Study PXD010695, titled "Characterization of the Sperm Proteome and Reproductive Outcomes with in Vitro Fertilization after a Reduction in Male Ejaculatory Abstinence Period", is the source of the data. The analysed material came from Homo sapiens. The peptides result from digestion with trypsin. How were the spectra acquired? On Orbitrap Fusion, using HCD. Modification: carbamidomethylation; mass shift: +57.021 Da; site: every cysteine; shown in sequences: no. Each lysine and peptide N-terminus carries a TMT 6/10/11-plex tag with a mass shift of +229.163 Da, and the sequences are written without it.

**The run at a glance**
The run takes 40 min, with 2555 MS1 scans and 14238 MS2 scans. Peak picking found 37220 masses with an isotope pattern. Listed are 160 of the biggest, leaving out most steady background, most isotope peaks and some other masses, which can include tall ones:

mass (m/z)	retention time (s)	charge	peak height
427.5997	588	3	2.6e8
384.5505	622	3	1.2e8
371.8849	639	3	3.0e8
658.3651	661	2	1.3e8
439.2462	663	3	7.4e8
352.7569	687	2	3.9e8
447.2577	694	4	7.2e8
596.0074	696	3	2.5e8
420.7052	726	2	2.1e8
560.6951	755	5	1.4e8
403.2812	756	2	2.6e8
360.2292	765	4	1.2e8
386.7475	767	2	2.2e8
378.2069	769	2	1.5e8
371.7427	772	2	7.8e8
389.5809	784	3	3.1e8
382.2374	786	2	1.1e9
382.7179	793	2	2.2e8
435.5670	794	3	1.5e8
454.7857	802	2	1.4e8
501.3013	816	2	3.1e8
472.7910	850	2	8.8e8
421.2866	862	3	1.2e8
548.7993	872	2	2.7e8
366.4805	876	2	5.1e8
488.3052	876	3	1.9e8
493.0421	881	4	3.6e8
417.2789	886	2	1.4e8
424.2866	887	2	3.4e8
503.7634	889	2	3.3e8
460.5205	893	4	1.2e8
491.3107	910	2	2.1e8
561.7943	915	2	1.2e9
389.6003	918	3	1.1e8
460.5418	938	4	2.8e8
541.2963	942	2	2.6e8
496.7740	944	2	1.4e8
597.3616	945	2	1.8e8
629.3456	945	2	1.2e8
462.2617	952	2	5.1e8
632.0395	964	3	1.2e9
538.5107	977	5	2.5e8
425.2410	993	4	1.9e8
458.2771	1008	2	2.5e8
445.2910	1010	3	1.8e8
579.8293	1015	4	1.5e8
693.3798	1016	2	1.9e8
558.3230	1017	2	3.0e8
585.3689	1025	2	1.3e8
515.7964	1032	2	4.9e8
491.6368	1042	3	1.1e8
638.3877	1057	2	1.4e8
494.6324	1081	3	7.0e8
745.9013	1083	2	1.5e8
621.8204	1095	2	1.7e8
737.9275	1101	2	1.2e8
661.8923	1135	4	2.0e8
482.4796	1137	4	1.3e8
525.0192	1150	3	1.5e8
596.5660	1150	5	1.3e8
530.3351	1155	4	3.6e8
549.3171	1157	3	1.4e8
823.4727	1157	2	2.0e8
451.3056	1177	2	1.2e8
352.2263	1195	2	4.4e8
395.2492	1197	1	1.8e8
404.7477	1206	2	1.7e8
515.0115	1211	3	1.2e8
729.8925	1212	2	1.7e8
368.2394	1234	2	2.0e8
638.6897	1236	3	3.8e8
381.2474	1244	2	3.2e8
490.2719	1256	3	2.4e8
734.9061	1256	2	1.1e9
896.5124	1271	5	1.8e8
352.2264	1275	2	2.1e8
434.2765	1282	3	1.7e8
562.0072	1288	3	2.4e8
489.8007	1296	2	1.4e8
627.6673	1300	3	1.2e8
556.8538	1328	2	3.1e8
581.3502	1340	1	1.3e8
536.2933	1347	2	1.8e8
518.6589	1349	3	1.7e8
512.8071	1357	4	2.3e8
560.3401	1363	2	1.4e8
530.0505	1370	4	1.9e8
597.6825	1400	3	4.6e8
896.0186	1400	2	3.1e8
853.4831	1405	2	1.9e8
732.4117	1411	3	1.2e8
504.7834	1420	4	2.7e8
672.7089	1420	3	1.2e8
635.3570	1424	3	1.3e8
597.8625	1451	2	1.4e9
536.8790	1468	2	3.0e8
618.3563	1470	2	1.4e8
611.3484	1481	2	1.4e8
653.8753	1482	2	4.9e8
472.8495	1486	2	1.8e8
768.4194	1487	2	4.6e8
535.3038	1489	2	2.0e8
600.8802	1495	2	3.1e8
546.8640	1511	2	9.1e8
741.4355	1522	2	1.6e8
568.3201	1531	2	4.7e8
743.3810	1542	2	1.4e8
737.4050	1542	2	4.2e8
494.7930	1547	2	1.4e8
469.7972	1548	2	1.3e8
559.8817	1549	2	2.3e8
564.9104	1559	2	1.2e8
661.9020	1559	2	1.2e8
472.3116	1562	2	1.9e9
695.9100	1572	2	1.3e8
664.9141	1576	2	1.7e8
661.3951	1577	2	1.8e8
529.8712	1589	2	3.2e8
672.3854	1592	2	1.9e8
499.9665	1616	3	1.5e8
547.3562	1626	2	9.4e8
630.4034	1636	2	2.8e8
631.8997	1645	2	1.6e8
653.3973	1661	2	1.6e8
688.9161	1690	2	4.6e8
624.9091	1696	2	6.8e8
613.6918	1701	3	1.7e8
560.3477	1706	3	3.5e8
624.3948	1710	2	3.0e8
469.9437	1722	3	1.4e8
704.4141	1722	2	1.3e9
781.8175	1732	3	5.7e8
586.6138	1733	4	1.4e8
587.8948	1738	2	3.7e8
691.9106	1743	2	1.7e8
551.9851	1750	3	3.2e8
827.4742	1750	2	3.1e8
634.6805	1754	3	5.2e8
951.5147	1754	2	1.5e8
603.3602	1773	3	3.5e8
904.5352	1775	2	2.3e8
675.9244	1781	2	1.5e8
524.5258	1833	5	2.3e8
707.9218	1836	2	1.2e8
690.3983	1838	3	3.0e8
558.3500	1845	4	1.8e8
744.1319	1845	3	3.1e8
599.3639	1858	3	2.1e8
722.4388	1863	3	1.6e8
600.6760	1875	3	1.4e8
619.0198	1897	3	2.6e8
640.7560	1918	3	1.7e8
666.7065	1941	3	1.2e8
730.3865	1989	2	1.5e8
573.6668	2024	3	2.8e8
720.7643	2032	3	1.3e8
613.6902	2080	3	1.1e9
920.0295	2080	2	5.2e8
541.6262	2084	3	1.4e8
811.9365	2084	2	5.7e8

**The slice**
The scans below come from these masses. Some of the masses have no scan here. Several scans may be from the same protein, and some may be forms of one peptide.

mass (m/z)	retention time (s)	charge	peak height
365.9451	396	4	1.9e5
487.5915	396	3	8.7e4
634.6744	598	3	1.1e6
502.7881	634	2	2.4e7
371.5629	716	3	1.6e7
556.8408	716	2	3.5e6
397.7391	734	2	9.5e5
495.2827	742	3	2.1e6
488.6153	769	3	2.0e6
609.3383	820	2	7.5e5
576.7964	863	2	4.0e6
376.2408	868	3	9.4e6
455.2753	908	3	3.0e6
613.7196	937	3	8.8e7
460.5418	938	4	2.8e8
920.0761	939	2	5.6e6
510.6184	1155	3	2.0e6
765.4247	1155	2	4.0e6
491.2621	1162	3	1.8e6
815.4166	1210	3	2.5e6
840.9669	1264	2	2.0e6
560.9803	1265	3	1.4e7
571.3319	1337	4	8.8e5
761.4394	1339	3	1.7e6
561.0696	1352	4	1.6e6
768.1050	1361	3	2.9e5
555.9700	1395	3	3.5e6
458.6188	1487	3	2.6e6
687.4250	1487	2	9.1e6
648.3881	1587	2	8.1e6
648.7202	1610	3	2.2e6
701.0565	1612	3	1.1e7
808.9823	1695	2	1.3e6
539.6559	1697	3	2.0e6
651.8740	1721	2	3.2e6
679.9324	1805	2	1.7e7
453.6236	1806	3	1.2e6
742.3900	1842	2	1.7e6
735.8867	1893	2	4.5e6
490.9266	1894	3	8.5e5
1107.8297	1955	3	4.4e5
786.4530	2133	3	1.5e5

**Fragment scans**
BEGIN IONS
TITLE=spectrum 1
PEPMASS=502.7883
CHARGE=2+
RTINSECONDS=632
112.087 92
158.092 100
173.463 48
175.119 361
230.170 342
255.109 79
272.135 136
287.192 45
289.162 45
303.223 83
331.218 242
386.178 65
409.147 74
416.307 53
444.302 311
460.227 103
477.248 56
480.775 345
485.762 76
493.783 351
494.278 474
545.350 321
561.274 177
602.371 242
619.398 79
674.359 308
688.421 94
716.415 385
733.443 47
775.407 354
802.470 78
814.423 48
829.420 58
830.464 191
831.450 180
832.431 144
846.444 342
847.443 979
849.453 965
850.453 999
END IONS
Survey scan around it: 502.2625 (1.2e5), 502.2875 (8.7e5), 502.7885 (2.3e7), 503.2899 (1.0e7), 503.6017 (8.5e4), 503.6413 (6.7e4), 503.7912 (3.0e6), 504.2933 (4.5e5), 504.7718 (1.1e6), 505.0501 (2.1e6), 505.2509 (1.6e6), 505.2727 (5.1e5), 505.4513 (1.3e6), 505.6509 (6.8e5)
Interpretation: TLTGNNR [99%]
Interpreted peaks: 112.087 [immonium R-17]; 158.092 [y1-17]; 175.119 [y1]; 230.170 [whole tag]; 272.135 [y2-17]; 289.162 [y2]; 303.223 [a1]; 331.218 [b1]; 386.178 [y3-17]; 416.307 [a2]; 444.302 [b2]; 460.227 [y4]; 493.783 [parent-18^2+]; 494.278 [parent-17^2+]; 545.350 [b3]; 561.274 [y5]; 602.371 [b4]; 674.359 [y6]; 688.421 [a5]; 716.415 [b5]; 830.464 [b6]

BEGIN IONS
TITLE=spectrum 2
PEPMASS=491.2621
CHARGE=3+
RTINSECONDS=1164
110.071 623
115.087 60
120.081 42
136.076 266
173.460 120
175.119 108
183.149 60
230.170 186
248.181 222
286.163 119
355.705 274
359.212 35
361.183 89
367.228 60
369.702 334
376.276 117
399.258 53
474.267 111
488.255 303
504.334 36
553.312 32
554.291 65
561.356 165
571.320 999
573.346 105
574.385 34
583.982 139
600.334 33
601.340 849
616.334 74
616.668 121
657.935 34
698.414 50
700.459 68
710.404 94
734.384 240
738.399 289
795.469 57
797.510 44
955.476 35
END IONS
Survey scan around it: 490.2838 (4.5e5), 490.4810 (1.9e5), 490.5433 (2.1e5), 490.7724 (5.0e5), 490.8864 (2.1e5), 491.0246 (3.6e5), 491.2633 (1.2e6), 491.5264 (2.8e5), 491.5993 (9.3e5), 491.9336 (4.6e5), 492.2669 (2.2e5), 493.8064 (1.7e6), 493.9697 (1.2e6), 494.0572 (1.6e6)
Interpretation: EELHYPLGER [99%]
Interpreted peaks: 110.071 [immonium H]; 136.076 [immonium Y]; 175.119 [y1]; 230.170 [whole tag]; 286.163 [y5^2+]; 359.212 [b1]; 361.183 [y3]; 369.702 [b4^2+]; 474.267 [y4]; 488.255 [b2]; 553.312 [y5-18]; 554.291 [y5-17]; 571.320 [y5]; 573.346 [a3]; 601.340 [b3]; 710.404 [a4]; 734.384 [y6]; 738.399 [b4]

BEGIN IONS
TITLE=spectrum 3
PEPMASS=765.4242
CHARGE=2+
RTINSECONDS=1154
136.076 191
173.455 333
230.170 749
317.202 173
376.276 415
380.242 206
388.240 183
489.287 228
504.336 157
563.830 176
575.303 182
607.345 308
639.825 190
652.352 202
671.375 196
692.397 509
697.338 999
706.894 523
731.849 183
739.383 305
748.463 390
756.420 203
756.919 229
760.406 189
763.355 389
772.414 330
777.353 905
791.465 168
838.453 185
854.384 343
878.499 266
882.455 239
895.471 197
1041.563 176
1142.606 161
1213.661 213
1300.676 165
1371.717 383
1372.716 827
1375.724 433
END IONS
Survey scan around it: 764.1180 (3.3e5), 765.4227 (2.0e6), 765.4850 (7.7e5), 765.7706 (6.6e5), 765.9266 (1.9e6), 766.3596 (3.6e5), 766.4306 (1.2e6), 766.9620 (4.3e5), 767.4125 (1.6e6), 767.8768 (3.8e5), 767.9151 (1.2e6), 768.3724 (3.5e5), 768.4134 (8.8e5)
Interpretation: SATYSVGMQK [99%]
Interpreted peaks: 136.076 [immonium Y]; 230.170 [whole tag]; 317.202 [b1]; 376.276 [y1]; 388.240 [b2]; 489.287 [b3]; 504.336 [y2]; 652.352 [b4]; 692.397 [y4]; 739.383 [b5]; 756.420 [parent-18^2+]; 756.919 [parent-17^2+]; 791.465 [y5]; 838.453 [b6]; 878.499 [y6]; 895.471 [b7]; 1041.563 [y7]; 1142.606 [y8]

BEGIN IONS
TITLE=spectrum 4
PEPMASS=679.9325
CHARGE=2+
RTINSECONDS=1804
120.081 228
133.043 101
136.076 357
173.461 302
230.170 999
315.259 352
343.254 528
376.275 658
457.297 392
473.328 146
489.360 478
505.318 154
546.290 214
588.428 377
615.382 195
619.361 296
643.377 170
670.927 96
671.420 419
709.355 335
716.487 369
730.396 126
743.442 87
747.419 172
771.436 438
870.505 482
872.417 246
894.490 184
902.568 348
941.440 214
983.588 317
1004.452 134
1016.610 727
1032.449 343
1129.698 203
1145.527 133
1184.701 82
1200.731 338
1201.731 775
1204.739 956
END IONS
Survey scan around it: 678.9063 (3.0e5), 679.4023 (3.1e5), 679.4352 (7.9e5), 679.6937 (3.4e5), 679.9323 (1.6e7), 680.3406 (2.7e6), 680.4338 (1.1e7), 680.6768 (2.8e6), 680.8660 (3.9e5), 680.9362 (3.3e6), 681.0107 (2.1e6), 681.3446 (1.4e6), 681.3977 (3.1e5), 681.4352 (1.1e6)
Interpretation: INWQVLK [99%]
Interpreted peaks: 230.170 [whole tag]; 315.259 [a1]; 343.254 [b1]; 376.275 [y1]; 457.297 [b2]; 489.360 [y2]; 588.428 [y3]; 615.382 [a3]; 643.377 [b3]; 670.927 [parent-18^2+]; 671.420 [parent-17^2+]; 716.487 [y4]; 743.442 [a4]; 771.436 [b4]; 870.505 [b5]; 902.568 [y5]; 983.588 [b6]; 1016.610 [y6]
Apparently also in the isolation window: VGCYYCLFQNEK (3+), giving 505.318 [y2]; 546.290 [b3]; 619.361 [y3]; 709.355 [b4]; 747.419 [y4]; 872.417 [b5]; 894.490 [y5]; 1032.449 [b6]; 1145.527 [b7]

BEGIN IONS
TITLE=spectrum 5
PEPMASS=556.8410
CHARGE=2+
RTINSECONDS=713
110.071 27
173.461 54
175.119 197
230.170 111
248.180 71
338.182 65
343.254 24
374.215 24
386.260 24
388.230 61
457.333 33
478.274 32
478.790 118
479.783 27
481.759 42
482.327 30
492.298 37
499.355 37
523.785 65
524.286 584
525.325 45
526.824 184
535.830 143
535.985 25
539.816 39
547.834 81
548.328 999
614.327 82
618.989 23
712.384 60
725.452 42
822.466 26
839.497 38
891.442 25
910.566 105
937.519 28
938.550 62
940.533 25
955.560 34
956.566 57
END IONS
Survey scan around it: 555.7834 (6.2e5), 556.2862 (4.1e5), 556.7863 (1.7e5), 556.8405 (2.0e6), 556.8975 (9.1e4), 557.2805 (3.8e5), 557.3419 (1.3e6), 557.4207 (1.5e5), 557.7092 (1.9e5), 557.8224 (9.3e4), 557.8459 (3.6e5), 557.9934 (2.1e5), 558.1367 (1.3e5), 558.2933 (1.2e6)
Interpretation: LRPENVR [95%]
Interpreted peaks: 175.119 [y1]; 230.170 [whole tag]; 343.254 [b1]; 388.230 [y3]; 482.327 [b2-17]; 499.355 [b2]; 547.834 [parent-18^2+]; 548.328 [parent-17^2+]; 614.327 [y5]; 725.452 [b4]; 822.466 [b5-17]; 839.497 [b5]

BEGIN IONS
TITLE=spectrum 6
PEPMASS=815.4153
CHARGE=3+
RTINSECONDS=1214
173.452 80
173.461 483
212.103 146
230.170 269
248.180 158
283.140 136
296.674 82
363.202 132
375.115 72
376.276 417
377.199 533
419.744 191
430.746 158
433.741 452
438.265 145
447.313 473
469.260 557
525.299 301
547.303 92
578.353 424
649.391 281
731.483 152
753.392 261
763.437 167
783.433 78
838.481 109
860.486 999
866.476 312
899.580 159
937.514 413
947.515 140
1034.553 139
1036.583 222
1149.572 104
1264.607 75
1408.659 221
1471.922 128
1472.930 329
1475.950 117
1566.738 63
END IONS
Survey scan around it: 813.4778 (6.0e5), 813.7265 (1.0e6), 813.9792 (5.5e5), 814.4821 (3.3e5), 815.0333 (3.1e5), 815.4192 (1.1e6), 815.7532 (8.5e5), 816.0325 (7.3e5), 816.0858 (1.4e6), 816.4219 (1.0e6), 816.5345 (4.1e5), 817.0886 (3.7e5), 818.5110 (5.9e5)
Interpretation: AHSPMIAVGSDDSSPNAMAK [99%]
Interpreted peaks: 212.103 [int(PN)]; 230.170 [whole tag]; 283.140 [int(PNA)]; 375.115 [int(GSDD)]; 376.276 [y1]; 377.199 [b5^2+]; 430.746 [y6^2+]; 433.741 [b6^2+]; 438.265 [b2]; 447.313 [y2]; 469.260 [b7^2+]; 525.299 [b3]; 547.303 [b9^2+]; 578.353 [y3]; 649.391 [y4]; 753.392 [b5]; 763.437 [y5]; 838.481 [a6]; 860.486 [y6]; 866.476 [b6]; 937.514 [b7]; 947.515 [y7]; 1034.553 [y8]; 1036.583 [b8]; 1149.572 [y9]; 1264.607 [y10]; 1408.659 [y12]; 1566.738 [b14-18]

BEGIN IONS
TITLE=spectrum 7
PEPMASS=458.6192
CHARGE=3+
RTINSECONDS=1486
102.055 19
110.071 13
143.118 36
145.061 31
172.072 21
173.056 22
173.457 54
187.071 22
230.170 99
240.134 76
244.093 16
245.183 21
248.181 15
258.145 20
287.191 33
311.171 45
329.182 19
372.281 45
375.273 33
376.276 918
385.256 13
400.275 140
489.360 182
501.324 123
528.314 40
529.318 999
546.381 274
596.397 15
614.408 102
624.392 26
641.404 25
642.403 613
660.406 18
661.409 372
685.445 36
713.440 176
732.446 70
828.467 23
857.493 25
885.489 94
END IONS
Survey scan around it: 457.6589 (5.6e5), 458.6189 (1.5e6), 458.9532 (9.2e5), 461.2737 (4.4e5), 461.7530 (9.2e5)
Interpretation: GLELAN(+0.98)GIK [99%]
Interpreted peaks: 102.055 [immonium E]; 145.061 [int(N(+0.98)G-28)]; 173.056 [int(N(+0.98)G)]; 187.071 [int(AN(+0.98))]; 230.170 [whole tag]; 244.093 [int(AN(+0.98)G)]; 245.183 [y2^2+]; 287.191 [b1]; 372.281 [a2]; 376.276 [y1]; 400.275 [b2]; 489.360 [y2]; 501.324 [a3]; 529.318 [b3]; 546.381 [y3]; 614.408 [a4]; 624.392 [b4-18]; 642.403 [b4]; 661.409 [y4]; 685.445 [a5]; 713.440 [b5]; 732.446 [y5]; 828.467 [b6]; 857.493 [a7]; 885.489 [b7]

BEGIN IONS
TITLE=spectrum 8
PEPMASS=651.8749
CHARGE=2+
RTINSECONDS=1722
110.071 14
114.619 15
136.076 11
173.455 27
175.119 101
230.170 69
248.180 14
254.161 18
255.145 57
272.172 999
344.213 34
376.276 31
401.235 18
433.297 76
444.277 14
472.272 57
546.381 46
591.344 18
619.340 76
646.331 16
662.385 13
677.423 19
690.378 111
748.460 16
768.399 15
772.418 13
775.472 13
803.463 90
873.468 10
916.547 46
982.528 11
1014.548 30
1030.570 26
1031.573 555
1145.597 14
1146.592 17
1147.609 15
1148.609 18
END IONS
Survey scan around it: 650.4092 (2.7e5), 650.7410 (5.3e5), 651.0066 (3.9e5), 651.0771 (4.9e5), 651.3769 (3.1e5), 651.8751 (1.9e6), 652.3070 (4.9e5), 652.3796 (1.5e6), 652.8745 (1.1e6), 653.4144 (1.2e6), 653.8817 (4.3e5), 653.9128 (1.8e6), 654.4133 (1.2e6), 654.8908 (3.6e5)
Interpretation: NGAFALLDPR [99%]
Interpreted peaks: 175.119 [y1]; 230.170 [whole tag]; 254.161 [y2-18]; 255.145 [y2-17]; 272.172 [y2]; 344.213 [b1]; 401.235 [b2]; 444.277 [a3]; 472.272 [b3]; 591.344 [a4]; 619.340 [b4]; 662.385 [a5]; 690.378 [b5]; 775.472 [a6]; 803.463 [b6]; 916.547 [b7]; 1014.548 [b8-17]; 1031.573 [b8]

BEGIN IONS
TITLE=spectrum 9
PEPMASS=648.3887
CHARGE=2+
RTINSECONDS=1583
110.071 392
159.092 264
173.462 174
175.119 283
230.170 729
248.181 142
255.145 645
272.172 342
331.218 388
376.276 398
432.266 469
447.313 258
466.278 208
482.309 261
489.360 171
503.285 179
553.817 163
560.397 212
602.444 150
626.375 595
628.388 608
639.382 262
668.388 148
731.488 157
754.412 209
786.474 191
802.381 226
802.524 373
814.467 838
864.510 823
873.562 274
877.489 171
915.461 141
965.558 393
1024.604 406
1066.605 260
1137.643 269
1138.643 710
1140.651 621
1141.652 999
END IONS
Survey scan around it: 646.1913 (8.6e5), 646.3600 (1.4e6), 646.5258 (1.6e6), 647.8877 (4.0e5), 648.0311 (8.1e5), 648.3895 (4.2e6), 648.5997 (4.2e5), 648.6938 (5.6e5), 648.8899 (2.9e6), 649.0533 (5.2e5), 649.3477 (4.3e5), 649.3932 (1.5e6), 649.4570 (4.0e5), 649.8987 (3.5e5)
Interpretation: TTPVWPIPR [99%]
Interpreted peaks: 159.092 [immonium W]; 175.119 [y1]; 230.170 [whole tag]; 255.145 [y2-17]; 272.172 [y2]; 331.218 [b1]; 432.266 [b2]; 482.309 [y4]; 628.388 [b4]; 639.382 [parent-18^2+]; 668.388 [y5]; 786.474 [a5]; 814.467 [b5]; 864.510 [y7]; 965.558 [y8]; 1024.604 [b7]

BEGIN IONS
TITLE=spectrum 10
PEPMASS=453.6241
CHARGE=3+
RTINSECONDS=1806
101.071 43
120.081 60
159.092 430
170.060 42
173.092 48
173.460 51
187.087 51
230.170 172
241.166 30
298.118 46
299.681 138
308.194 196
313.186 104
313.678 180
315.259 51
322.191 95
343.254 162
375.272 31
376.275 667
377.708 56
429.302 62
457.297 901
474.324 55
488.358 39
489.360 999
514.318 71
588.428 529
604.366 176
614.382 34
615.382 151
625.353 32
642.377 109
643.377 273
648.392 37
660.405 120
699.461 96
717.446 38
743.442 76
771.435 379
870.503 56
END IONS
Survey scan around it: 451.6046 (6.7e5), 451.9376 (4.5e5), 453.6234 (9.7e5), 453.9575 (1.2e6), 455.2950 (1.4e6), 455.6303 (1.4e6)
The same neutral mass as scan 4, at another charge and at about the same time. Recurring here: scan 4's b1, b2, b3, b4, b5, y1, y2 and y3.
Interpretation: INWQVLK [99%]
Interpreted peaks: 101.071 [immonium Q]; 159.092 [immonium W]; 230.170 [whole tag]; 315.259 [a1]; 343.254 [b1]; 376.275 [y1]; 429.302 [a2]; 457.297 [b2]; 489.360 [y2]; 588.428 [y3]; 615.382 [a3]; 643.377 [b3]; 699.461 [y4-17]; 743.442 [a4]; 771.435 [b4]; 870.503 [b5]

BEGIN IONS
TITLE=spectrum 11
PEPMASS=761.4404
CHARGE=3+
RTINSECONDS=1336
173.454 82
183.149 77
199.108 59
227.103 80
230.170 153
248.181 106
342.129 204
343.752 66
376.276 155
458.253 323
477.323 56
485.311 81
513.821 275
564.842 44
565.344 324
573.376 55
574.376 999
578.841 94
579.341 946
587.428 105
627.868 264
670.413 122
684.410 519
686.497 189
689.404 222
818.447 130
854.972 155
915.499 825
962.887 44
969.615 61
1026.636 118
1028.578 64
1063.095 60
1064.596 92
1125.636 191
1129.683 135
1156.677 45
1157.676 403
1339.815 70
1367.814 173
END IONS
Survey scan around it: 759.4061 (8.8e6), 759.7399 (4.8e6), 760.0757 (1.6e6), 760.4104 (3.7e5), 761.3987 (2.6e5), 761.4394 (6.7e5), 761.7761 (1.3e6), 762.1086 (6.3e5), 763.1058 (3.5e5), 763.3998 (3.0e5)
Interpretation: KVPGEGMPLPEDPTK [99%]
Interpreted peaks: 199.108 [int(PT)]; 227.103 [int(PE)]; 230.170 [whole tag]; 342.129 [int(PED)]; 343.752 [b2^2+]; 376.276 [y1]; 458.253 [y6^2+]; 477.323 [y2]; 485.311 [b5^2+]; 513.821 [b6^2+]; 574.376 [y3]; 579.341 [b7^2+]; 587.428 [b1]; 627.868 [b8^2+]; 684.410 [b9^2+]; 686.497 [b2]; 689.404 [y4]; 818.447 [y5]; 854.972 [b12^2+]; 915.499 [y6]; 969.615 [b5]; 1026.636 [b6]; 1028.578 [y7]; 1125.636 [y8]; 1129.683 [a7]; 1157.676 [b7]; 1339.815 [a9]; 1367.814 [b9]

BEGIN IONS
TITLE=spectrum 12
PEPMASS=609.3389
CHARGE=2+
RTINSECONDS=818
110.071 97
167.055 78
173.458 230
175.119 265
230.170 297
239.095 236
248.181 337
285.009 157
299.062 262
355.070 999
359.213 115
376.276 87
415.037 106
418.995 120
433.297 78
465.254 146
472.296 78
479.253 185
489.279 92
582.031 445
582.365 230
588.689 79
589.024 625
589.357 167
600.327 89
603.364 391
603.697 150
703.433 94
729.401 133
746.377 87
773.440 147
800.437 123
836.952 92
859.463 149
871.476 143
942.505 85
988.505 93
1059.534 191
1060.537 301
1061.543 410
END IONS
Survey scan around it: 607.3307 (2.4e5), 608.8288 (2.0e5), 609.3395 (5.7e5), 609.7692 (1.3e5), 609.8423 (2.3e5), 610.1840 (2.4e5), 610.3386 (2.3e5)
Interpretation: EIQEAAATR [99%]
Interpreted peaks: 175.119 [y1]; 230.170 [whole tag]; 359.213 [b1]; 472.296 [b2]; 489.279 [y5]; 600.327 [parent-18^2+]; 729.401 [b4]; 746.377 [y7]; 800.437 [b5]; 859.463 [y8]; 871.476 [b6]; 942.505 [b7]

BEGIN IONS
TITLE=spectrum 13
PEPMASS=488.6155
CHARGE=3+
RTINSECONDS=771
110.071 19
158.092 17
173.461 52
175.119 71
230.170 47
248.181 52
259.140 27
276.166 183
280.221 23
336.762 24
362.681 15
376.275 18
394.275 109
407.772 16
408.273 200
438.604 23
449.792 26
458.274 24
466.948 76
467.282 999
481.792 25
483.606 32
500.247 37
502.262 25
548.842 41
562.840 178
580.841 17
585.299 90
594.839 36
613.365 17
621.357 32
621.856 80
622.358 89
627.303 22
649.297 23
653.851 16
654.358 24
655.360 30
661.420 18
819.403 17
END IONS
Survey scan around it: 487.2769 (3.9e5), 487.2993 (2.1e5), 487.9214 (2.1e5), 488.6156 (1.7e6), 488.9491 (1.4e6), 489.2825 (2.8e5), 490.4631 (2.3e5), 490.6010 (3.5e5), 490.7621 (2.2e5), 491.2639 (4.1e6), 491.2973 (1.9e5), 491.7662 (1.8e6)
Interpretation: KLDM(+15.99)PETR [99%]
Interpreted peaks: 158.092 [y1-17]; 175.119 [y1]; 230.170 [whole tag]; 259.140 [y2-17]; 276.166 [y2]; 408.273 [b3^2+]; 467.282 [parent-64^3+]; 481.792 [b4^2+]; 502.262 [y4]; 585.299 [y5-64]; 594.839 [b6^2+]; 649.297 [y5]

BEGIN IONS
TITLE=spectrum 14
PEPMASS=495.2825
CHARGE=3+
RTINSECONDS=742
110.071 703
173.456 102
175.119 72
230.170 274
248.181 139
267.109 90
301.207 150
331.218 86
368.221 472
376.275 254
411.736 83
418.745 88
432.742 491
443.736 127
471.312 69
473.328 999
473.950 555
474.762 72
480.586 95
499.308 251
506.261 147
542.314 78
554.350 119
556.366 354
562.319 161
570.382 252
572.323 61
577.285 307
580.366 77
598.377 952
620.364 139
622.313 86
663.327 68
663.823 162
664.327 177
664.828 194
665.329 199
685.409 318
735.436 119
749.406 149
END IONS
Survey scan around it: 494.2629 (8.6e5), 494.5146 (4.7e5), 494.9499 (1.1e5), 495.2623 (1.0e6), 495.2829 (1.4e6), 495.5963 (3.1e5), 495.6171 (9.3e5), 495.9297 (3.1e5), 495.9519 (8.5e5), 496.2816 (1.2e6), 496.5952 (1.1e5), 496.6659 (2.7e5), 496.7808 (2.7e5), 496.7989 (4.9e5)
Interpretation: APTVHEM(+15.99)PK [99%]
Interpreted peaks: 110.071 [immonium H]; 230.170 [whole tag]; 267.109 [int(HE)]; 301.207 [b1]; 368.221 [b5^2+]; 376.275 [y1]; 411.736 [y5-64^2+]; 432.742 [b6^2+]; 443.736 [y5^2+]; 471.312 [a3]; 473.328 [y2]; 473.950 [parent-64^3+]; 499.308 [b3]; 506.261 [b7^2+]; 556.366 [y3-64]; 570.382 [a4]; 580.366 [b4-18]; 598.377 [b4]; 620.364 [y3]; 685.409 [y4-64]; 735.436 [b5]; 749.406 [y4]

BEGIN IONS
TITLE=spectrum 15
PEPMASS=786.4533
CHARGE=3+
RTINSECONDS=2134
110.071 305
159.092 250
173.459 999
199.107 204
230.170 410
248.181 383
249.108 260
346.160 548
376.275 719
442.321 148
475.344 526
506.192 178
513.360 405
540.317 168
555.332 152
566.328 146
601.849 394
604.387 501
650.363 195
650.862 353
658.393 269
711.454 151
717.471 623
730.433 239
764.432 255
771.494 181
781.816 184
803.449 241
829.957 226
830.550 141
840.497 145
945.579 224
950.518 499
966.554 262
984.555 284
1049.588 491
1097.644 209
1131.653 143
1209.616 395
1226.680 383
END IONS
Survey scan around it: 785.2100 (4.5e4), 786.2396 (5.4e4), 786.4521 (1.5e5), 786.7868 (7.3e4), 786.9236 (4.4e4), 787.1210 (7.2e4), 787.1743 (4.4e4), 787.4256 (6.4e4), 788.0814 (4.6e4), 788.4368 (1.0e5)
Interpretation: LVAPTEGSLEWDILEVK [99%]
Interpreted peaks: 159.092 [immonium W]; 199.107 [int(PT)]; 230.170 [whole tag]; 376.275 [y1]; 442.321 [b2]; 475.344 [y2]; 513.360 [b3]; 566.328 [y7^2+]; 604.387 [y3]; 711.454 [b5]; 717.471 [y4]; 830.550 [y5]; 840.497 [b6]; 945.579 [y6]; 966.554 [b8-18]; 984.555 [b8]; 1097.644 [b9]; 1131.653 [y7]; 1226.680 [b10]

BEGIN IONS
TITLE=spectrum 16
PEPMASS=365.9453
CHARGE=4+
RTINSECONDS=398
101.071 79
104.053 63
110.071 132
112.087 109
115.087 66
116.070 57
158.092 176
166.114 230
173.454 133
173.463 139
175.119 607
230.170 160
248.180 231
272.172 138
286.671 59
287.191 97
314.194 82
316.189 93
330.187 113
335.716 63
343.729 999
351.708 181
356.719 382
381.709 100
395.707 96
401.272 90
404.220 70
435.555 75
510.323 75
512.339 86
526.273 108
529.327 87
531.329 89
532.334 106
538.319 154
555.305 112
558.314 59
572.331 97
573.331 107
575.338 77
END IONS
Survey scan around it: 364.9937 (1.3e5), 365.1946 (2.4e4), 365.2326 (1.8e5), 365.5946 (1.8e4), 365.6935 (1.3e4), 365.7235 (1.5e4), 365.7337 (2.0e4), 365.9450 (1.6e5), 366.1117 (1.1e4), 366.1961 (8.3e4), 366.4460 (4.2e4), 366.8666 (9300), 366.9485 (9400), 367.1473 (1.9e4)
Interpretation: RGESMQPN(+0.98)RR [98%]
Interpreted peaks: 101.071 [immonium Q]; 104.053 [immonium M]; 112.087 [immonium R-17]; 158.092 [y1-17]; 166.114 [y2^2+]; 175.119 [y1]; 230.170 [whole tag]; 286.671 [b3^2+]; 314.194 [y2-17]; 330.187 [b4^2+]; 395.707 [b5^2+]; 526.273 [y4-17]; 555.305 [b3-17]; 572.331 [b3]

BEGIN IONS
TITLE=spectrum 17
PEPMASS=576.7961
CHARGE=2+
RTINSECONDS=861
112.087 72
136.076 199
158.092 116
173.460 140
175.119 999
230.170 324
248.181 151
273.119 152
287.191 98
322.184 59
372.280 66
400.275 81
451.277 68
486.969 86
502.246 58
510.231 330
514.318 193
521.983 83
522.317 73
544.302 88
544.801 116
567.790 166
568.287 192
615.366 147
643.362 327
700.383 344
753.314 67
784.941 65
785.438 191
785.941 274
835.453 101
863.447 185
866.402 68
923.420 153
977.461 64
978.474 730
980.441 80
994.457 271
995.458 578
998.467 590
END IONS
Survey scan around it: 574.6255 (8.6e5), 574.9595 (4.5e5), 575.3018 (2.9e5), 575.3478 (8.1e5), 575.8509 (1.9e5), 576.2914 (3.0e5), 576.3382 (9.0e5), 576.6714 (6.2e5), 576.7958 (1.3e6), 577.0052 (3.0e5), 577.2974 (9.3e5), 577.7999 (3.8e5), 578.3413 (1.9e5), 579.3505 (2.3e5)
Interpretation: GLNEGYDR [99%]
Interpreted peaks: 112.087 [immonium R-17]; 136.076 [immonium Y]; 158.092 [y1-17]; 175.119 [y1]; 230.170 [whole tag]; 273.119 [y2-17]; 287.191 [b1]; 372.280 [a2]; 400.275 [b2]; 510.231 [y4]; 514.318 [b3]; 567.790 [parent-18^2+]; 568.287 [parent-17^2+]; 615.366 [a4]; 643.362 [b4]; 700.383 [b5]; 753.314 [y6]; 835.453 [a6]; 863.447 [b6]; 866.402 [y7]; 978.474 [b7]

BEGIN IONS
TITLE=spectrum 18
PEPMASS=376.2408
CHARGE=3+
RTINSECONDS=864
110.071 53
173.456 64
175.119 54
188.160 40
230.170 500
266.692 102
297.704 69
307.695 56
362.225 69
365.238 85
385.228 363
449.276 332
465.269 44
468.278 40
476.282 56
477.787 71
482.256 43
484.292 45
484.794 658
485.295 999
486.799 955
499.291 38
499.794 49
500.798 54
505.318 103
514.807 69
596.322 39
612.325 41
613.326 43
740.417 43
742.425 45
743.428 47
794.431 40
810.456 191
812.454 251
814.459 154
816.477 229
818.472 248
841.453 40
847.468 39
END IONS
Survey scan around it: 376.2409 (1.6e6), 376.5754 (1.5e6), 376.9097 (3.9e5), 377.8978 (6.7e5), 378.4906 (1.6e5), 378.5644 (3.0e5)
Interpretation: unknown

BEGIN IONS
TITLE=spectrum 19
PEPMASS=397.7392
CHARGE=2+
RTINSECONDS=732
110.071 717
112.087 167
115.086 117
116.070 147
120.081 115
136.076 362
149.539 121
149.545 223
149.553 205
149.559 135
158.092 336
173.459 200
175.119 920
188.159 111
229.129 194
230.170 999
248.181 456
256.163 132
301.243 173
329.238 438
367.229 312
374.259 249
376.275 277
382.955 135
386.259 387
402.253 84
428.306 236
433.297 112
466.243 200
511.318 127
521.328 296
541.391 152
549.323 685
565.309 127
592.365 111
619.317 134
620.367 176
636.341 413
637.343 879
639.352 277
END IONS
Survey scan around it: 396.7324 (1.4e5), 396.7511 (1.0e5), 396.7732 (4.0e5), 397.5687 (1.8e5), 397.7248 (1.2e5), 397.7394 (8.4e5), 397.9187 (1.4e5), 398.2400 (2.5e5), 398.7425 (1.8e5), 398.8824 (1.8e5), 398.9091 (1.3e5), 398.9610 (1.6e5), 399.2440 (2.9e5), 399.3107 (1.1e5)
Interpretation: unassigned

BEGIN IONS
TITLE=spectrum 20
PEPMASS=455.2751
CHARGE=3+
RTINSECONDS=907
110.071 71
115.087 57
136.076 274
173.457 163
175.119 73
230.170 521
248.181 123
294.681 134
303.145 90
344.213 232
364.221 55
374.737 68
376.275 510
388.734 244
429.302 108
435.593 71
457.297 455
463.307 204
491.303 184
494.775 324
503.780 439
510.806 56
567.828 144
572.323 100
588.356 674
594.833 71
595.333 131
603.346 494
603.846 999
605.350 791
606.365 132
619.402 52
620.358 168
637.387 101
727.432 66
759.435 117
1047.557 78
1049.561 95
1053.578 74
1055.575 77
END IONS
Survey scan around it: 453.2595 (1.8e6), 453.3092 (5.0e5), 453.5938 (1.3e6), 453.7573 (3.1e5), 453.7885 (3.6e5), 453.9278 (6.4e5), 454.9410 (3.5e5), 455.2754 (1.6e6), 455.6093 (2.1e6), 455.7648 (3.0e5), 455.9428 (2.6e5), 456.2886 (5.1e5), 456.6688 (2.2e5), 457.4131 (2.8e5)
Interpretation: NIYRPDK [99%]
Interpreted peaks: 136.076 [immonium Y]; 230.170 [whole tag]; 294.681 [y3^2+]; 344.213 [b1]; 364.221 [y4-17^2+]; 376.275 [y1]; 388.734 [b4^2+]; 429.302 [a2]; 457.297 [b2]; 491.303 [y2]; 494.775 [b6^2+]; 510.806 [y6^2+]; 588.356 [y3]; 620.358 [b3]; 727.432 [y4-17]; 759.435 [b4-17]

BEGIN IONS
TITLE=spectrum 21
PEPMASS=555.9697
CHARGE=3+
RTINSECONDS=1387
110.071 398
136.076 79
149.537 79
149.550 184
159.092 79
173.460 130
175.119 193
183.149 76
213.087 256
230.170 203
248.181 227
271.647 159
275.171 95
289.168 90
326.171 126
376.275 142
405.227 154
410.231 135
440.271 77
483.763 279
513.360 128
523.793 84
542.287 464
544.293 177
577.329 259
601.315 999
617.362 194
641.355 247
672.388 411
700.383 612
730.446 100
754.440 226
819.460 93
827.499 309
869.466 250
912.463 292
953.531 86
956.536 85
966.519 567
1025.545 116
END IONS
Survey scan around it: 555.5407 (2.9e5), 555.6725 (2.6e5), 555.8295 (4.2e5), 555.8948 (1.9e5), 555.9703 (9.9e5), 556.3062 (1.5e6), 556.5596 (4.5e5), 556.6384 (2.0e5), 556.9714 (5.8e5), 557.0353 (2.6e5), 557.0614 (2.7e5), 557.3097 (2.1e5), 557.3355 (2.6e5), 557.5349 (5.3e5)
Interpretation: QGEGVPDLVHVMR [99%]
Interpreted peaks: 110.071 [immonium H]; 175.119 [y1]; 213.087 [int(PD)]; 230.170 [whole tag]; 271.647 [y4^2+]; 326.171 [int(PDL)]; 405.227 [y3]; 483.763 [y8^2+]; 542.287 [y4]; 544.293 [b3]; 601.315 [b4]; 641.355 [y5]; 672.388 [a5]; 700.383 [b5]; 754.440 [y6]; 869.466 [y7]; 912.463 [b7]; 966.519 [y8]; 1025.545 [b8]

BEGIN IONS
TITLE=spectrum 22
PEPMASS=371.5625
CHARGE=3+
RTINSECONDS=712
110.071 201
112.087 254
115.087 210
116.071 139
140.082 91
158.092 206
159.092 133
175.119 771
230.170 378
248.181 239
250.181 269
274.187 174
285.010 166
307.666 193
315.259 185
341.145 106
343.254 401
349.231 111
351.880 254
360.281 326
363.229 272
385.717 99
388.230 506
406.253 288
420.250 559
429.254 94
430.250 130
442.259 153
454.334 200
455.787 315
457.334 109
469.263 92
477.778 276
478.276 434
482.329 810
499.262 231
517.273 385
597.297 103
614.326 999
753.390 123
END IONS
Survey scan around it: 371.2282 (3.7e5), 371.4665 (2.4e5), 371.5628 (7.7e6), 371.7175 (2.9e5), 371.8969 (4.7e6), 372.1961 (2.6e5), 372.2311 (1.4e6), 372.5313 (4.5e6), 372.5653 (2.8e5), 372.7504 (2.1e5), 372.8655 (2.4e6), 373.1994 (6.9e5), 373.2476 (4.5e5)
The same neutral mass as scan 5, at another charge and at about the same time. Shared peaks include scan 5's b1, y1, y3 and y5.
Interpretation: LRPENVR [99%]
Interpreted peaks: 112.087 [immonium R-17]; 158.092 [y1-17]; 175.119 [y1]; 230.170 [whole tag]; 250.181 [b2^2+]; 274.187 [y2]; 307.666 [y5^2+]; 315.259 [a1]; 341.145 [int(PEN)]; 343.254 [b1]; 363.229 [b4^2+]; 385.717 [y6^2+]; 388.230 [y3]; 420.250 [b5^2+]; 482.329 [b2-17]; 499.262 [y4-18]; 517.273 [y4]; 597.297 [y5-17]; 614.326 [y5]

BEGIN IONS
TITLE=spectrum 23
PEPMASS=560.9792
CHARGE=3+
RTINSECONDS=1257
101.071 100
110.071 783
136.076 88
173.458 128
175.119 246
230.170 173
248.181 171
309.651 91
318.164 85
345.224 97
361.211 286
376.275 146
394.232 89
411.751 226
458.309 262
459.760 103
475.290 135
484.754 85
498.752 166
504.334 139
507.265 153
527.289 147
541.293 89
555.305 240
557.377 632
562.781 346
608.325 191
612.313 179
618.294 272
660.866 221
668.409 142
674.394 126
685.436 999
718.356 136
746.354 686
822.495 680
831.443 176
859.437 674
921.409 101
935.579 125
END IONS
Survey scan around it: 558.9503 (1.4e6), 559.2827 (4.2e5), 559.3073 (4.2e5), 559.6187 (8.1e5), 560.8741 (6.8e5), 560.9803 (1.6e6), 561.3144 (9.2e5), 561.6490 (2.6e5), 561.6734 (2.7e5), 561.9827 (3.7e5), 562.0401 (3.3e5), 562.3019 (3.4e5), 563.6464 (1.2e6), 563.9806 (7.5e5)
Interpretation: MPCQLHQVIVAR [99%]
Interpreted peaks: 101.071 [immonium Q]; 110.071 [immonium H]; 175.119 [y1]; 230.170 [whole tag]; 345.224 [y3]; 361.211 [b1]; 411.751 [y7^2+]; 458.309 [y4]; 498.752 [b6^2+]; 507.265 [int(QLHQ)]; 555.305 [parent-17^3+]; 557.377 [y5]; 562.781 [b7^2+]; 612.313 [b8^2+]; 618.294 [b3]; 660.866 [y11^2+]; 668.409 [y6-17]; 685.436 [y6]; 718.356 [a4]; 746.354 [b4]; 822.495 [y7]; 831.443 [a5]; 859.437 [b5]; 935.579 [y8]

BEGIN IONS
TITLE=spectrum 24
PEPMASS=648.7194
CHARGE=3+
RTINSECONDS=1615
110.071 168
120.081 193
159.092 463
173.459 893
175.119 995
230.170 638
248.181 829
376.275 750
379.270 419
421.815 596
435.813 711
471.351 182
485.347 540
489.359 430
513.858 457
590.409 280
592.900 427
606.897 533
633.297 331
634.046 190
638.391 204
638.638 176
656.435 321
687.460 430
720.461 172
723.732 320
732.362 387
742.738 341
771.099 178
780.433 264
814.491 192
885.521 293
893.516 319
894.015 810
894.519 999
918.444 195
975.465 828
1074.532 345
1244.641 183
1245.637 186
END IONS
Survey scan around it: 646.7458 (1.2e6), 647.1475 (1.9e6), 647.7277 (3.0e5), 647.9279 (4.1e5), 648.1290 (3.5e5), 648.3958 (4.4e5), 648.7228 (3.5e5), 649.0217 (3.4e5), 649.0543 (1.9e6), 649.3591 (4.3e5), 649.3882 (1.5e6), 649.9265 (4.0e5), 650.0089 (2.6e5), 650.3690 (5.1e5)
Interpretation: KLGLVGWVQNTDR [99%]
Interpreted peaks: 159.092 [immonium W]; 175.119 [y1]; 230.170 [whole tag]; 379.270 [b3^2+]; 435.813 [b4^2+]; 485.347 [b5^2+]; 513.858 [b6^2+]; 606.897 [b7^2+]; 633.297 [y5]; 656.435 [b8^2+]; 720.461 [b9^2+]; 732.362 [y6]; 885.521 [b12^2+]; 918.444 [y7]; 975.465 [y8]; 1074.532 [y9]; 1244.641 [y11]; 1245.637 [y11 M+1]

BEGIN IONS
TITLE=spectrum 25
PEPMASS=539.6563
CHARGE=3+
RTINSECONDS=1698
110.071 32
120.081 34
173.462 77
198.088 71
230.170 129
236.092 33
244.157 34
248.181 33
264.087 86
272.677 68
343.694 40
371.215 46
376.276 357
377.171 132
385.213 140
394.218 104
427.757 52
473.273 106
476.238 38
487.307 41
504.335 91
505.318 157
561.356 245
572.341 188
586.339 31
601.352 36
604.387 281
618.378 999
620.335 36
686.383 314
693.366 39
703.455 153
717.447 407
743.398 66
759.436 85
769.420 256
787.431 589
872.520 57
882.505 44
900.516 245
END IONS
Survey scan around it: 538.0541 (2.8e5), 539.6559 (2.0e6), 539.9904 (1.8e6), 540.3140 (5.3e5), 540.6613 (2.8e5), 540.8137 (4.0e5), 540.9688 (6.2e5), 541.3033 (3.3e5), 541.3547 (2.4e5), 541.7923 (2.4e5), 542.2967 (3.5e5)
Interpretation: GWVNTLVGGQK [99%]
Interpreted peaks: 230.170 [whole tag]; 244.157 [y2-17^2+]; 376.276 [y1]; 473.273 [b2]; 487.307 [y2-17]; 504.335 [y2]; 561.356 [y3]; 572.341 [b3]; 601.352 [y4-17]; 618.378 [y4]; 686.383 [b4]; 717.447 [y5]; 759.436 [a5]; 769.420 [b5-18]; 787.431 [b5]; 872.520 [a6]; 882.505 [b6-18]; 900.516 [b6]

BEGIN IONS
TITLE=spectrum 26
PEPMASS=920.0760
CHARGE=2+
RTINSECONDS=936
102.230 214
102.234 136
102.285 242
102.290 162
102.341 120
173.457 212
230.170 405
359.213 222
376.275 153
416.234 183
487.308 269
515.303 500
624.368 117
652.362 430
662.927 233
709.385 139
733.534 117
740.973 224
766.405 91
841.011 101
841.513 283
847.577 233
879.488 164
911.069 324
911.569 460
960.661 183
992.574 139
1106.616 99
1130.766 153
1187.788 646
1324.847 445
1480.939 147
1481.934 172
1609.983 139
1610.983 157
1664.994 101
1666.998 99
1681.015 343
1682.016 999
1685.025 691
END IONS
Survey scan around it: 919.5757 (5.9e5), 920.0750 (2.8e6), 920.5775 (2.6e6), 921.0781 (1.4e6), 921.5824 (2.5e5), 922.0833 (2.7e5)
Interpretation: EGVHGGLINKK [99%]
Interpreted peaks: 230.170 [whole tag]; 359.213 [b1]; 376.275 [y1]; 416.234 [b2]; 487.308 [a3]; 515.303 [b3]; 624.368 [a4]; 652.362 [b4]; 662.927 [y8^2+]; 709.385 [b5]; 733.534 [y2]; 740.973 [y10^2+]; 766.405 [b6]; 847.577 [y3]; 879.488 [b7]; 911.069 [parent-18^2+]; 911.569 [parent-17^2+]; 960.661 [y4]; 992.574 [b8]; 1106.616 [b9]; 1130.766 [y6]; 1187.788 [y7]; 1324.847 [y8]; 1480.939 [y10]; 1481.934 [y10 M+1]

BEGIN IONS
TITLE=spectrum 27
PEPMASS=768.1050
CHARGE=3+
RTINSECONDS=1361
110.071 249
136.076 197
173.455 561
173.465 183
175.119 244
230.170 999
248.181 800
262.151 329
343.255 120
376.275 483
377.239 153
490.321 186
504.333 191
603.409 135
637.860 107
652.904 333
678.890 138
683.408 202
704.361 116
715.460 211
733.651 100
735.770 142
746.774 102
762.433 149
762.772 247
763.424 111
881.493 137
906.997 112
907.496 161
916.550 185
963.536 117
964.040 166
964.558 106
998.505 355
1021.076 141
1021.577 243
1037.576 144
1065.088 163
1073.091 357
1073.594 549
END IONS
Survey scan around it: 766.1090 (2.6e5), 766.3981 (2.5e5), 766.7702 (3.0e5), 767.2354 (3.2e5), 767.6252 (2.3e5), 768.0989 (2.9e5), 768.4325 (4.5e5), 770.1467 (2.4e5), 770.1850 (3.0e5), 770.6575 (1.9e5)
Interpretation: FIIQSEKPPHYLESR [90%]
Interpreted peaks: 110.071 [immonium H]; 136.076 [immonium Y]; 175.119 [y1]; 230.170 [whole tag]; 262.151 [y2]; 377.239 [b1]; 490.321 [b2]; 603.409 [b3]; 652.904 [b7^2+]; 762.433 [parent-17^3+]; 762.772 [parent-17^3+ M+1]; 906.997 [y13^2+]; 907.496 [y13^2+ M+1]; 963.536 [y14^2+]; 964.040 [y14^2+ M+1]; 998.505 [y8]; 1021.076 [b13^2+]; 1021.577 [b13^2+ M+1]

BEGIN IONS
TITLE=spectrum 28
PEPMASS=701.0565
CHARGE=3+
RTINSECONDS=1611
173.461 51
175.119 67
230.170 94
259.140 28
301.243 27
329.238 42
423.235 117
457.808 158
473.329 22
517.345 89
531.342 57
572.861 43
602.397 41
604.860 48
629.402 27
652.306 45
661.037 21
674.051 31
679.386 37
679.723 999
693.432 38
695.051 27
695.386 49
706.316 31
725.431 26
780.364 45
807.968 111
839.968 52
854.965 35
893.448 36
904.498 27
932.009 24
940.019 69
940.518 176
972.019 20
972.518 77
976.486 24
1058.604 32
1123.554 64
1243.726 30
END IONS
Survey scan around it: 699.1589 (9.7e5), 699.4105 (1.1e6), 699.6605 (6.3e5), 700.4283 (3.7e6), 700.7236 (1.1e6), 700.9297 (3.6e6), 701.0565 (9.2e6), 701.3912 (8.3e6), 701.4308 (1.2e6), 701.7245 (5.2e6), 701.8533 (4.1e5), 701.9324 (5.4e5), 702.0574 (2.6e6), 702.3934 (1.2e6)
Interpretation: VIKDFM(+15.99)IQGGDFTR [99%]
Interpreted peaks: 175.119 [y1]; 230.170 [whole tag]; 259.140 [y2-17]; 301.243 [a1]; 329.238 [b1]; 423.235 [y3]; 457.808 [b4^2+]; 531.342 [b5^2+]; 604.860 [b6^2+]; 652.306 [y6]; 679.723 [parent-64^3+]; 695.051 [parent-18^3+]; 695.386 [parent-17^3+]; 725.431 [b8^2+]; 780.364 [y7]; 839.968 [b11^2+]; 893.448 [y8]; 904.498 [b12-18^2+]; 976.486 [y9-64]; 1123.554 [y10-64]

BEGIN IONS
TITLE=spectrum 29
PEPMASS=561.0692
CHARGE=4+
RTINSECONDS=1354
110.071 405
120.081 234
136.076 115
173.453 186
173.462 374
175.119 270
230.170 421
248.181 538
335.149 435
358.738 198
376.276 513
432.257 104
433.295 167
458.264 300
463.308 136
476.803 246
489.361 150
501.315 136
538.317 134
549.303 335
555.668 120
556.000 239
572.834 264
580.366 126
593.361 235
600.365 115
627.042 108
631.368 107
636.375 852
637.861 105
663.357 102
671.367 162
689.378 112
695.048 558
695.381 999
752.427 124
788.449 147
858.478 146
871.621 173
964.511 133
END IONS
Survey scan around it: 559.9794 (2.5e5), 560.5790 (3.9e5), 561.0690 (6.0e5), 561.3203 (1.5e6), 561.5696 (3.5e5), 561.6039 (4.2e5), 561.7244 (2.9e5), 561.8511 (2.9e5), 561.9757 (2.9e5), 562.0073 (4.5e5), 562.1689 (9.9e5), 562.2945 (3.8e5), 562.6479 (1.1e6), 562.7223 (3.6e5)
Interpretation: KEAELDKYLECR [99%]
Interpreted peaks: 136.076 [immonium Y]; 175.119 [y1]; 230.170 [whole tag]; 335.149 [y2]; 358.738 [b2^2+]; 501.315 [b7^3+]; 549.303 [y6^2+]; 555.668 [b8^3+]; 556.000 [b8^3+ M+1]; 572.834 [b6^2+]; 593.361 [b9^3+]; 636.375 [b10^3+]; 663.357 [y8^2+]

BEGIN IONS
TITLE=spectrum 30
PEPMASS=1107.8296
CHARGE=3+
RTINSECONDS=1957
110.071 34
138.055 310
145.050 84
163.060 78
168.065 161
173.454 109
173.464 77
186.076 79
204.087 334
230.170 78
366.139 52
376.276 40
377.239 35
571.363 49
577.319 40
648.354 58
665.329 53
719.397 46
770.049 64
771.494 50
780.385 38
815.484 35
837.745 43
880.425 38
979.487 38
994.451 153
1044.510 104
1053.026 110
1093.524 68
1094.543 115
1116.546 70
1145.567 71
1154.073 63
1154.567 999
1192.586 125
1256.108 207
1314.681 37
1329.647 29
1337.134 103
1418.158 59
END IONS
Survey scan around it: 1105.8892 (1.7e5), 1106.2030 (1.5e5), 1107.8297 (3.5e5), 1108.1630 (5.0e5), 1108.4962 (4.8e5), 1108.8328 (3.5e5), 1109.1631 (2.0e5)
Interpretation: FAEAACDVVHVMLN(+1216.42)GSR [90%]
Interpreted peaks: 110.071 [immonium H]; 138.055 [HexNAc fragment oxonium]; 168.065 [HexNAc-2H2O oxonium]; 186.076 [HexNAc-H2O oxonium]; 204.087 [HexNAc oxonium]; 230.170 [whole tag]; 366.139 [HexHexNAc oxonium]; 377.239 [b1]; 577.319 [b3]; 648.354 [b4]; 665.329 [b10^2+]; 719.397 [b5]; 770.049 [Y1^3+]; 780.385 [b12^2+]; 837.745 [Y2^3+]; 994.451 [b7]; 1053.026 [Y0^2+]; 1093.524 [b8]; 1154.567 [Y1^2+]; 1192.586 [b9]; 1256.108 [Y2^2+]; 1329.647 [b10]; 1337.134 [Y3^2+]; 1418.158 [Y4^2+]

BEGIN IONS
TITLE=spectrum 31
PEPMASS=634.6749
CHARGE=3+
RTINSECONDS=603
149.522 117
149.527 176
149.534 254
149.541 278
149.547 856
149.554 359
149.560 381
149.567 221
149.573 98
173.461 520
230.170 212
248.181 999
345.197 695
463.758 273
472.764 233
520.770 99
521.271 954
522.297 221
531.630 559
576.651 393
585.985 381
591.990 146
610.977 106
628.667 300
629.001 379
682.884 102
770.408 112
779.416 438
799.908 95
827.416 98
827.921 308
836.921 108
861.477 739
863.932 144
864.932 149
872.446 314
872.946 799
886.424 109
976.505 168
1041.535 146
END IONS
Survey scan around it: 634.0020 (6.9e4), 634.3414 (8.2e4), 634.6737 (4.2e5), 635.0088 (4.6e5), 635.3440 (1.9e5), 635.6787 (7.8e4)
Interpretation: not identified

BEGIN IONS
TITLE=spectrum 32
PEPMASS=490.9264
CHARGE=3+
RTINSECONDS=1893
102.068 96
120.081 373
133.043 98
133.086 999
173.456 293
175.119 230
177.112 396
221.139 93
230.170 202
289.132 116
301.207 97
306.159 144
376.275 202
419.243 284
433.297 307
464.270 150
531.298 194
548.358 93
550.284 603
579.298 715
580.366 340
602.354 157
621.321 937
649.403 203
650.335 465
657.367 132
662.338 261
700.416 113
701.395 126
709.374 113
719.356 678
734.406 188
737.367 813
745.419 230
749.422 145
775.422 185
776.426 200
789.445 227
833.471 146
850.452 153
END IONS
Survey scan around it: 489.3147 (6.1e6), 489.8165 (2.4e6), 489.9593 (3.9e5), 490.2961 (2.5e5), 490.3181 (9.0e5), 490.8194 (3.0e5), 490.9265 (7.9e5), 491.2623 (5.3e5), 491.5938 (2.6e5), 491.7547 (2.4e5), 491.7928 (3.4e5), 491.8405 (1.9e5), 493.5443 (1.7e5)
Interpretation: AYDASLAMLMR [99%]
Interpreted peaks: 175.119 [y1]; 230.170 [whole tag]; 289.132 [y2-17]; 301.207 [b1]; 306.159 [y2]; 419.243 [y3]; 464.270 [b2]; 550.284 [y4]; 579.298 [b3]; 621.321 [y5]; 650.335 [b4]; 709.374 [a5]; 719.356 [b5-18]; 734.406 [y6]; 737.367 [b5]; 850.452 [b6]
Apparently also in the isolation window: ATEMLIFGK (3+), giving 376.275 [y1]; 433.297 [y2]; 531.298 [b3]; 580.366 [y3]; 662.338 [b4]; 775.422 [b5]

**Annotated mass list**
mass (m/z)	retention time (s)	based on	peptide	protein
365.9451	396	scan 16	RGESMQPN(+0.98)RR	EIF3G
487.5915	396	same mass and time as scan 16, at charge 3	RGESMQPN(+0.98)RR	EIF3G
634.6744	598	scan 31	unknown	-
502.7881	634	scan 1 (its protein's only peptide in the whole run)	TLTGNNR	ZPBP2 (rests on one peptide)
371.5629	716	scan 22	LRPENVR	IDE
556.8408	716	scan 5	LRPENVR	IDE
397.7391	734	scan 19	unknown	-
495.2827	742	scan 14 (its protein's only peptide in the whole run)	APTVHEM(+15.99)PK	PIERCE1 (rests on one peptide)
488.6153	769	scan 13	KLDM(+15.99)PETR	SPMIP1
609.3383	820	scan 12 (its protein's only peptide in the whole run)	EIQEAAATR	TDRD6 (rests on one peptide)
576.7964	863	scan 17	GLNEGYDR	SPMAP2
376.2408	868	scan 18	unknown	-
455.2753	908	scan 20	NIYRPDK	CD38
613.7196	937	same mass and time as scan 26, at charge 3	EGVHGGLINKK	PFN1
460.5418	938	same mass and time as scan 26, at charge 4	EGVHGGLINKK	PFN1
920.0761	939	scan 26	EGVHGGLINKK	PFN1
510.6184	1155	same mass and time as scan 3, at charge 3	SATYSVGMQK	RHPN2 (or a close relative)
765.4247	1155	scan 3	SATYSVGMQK	RHPN2 (or a close relative)
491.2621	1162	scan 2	EELHYPLGER	RCN2
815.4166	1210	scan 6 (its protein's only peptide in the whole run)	AHSPMIAVGSDDSSPNAMAK	SEH1L (rests on one peptide)
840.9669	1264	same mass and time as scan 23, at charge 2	MPCQLHQVIVAR	CAPN2
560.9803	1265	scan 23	MPCQLHQVIVAR	CAPN2
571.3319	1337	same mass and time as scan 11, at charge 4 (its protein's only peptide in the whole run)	KVPGEGMPLPEDPTK	DNAJB13 (rests on one peptide)
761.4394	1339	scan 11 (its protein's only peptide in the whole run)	KVPGEGMPLPEDPTK	DNAJB13 (rests on one peptide)
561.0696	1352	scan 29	KEAELDKYLECR	PPM1A
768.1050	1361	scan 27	FIIQSEKPPHYLESR	IDE
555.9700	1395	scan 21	QGEGVPDLVHVMR	PPM1A
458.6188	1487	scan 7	GLELAN(+0.98)GIK	IDE
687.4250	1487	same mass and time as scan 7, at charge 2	GLELAN(+0.98)GIK	IDE
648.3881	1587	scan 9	TTPVWPIPR	SPMAP2
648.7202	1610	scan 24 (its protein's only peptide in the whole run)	KLGLVGWVQNTDR	ACYP1 (rests on one peptide)
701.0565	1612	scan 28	VIKDFM(+15.99)IQGGDFTR	PPIB
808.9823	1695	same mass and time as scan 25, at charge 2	GWVNTLVGGQK	IDE
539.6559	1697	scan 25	GWVNTLVGGQK	IDE
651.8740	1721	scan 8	NGAFALLDPR	SPMIP1
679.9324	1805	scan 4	INWQVLK	SPMAP2
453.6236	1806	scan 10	INWQVLK	SPMAP2
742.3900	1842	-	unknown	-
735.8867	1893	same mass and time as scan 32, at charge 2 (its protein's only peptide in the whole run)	AYDASLAMLMR	EIF2B3 (rests on one peptide)
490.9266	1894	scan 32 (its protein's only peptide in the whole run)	AYDASLAMLMR	EIF2B3 (rests on one peptide)
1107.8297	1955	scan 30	FAEAACDVVHVMLN(+1216.42)GSR	CD38
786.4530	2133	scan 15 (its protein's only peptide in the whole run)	LVAPTEGSLEWDILEVK	WDR41 (rests on one peptide)

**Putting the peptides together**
- Scans 4, 9, 10 and 17: 3 peptides of Sperm microtubule associated protein 2 (SPMAP2, Q9P2T0). These scans cover residues 136-142, 213-221 and 347-354 of its 379 residues.
- Scans 5, 7, 22, 25 and 27: 4 peptides of Insulin-degrading enzyme (IDE, P14735). These scans cover residues 66-74, 354-364, 471-477 and 848-862 of its 1019 residues.
- Scans 8 and 13: 2 peptides of Protein SPMIP1 (SPMIP1, A0A1B0GUX0). These scans cover residues 118-125 and 163-172 of its 176 residues.
- Scans 20 and 30: 2 peptides of ADP-ribosyl cyclase/cyclic ADP-ribose hydrolase 1 (CD38, P28907). These scans cover residues 196-212 and 277-283 of its 300 residues.
- Scans 21 and 29: 2 peptides of Protein phosphatase 1A (PPM1A, P35813). These scans cover residues 304-315 and 323-335 of its 382 residues.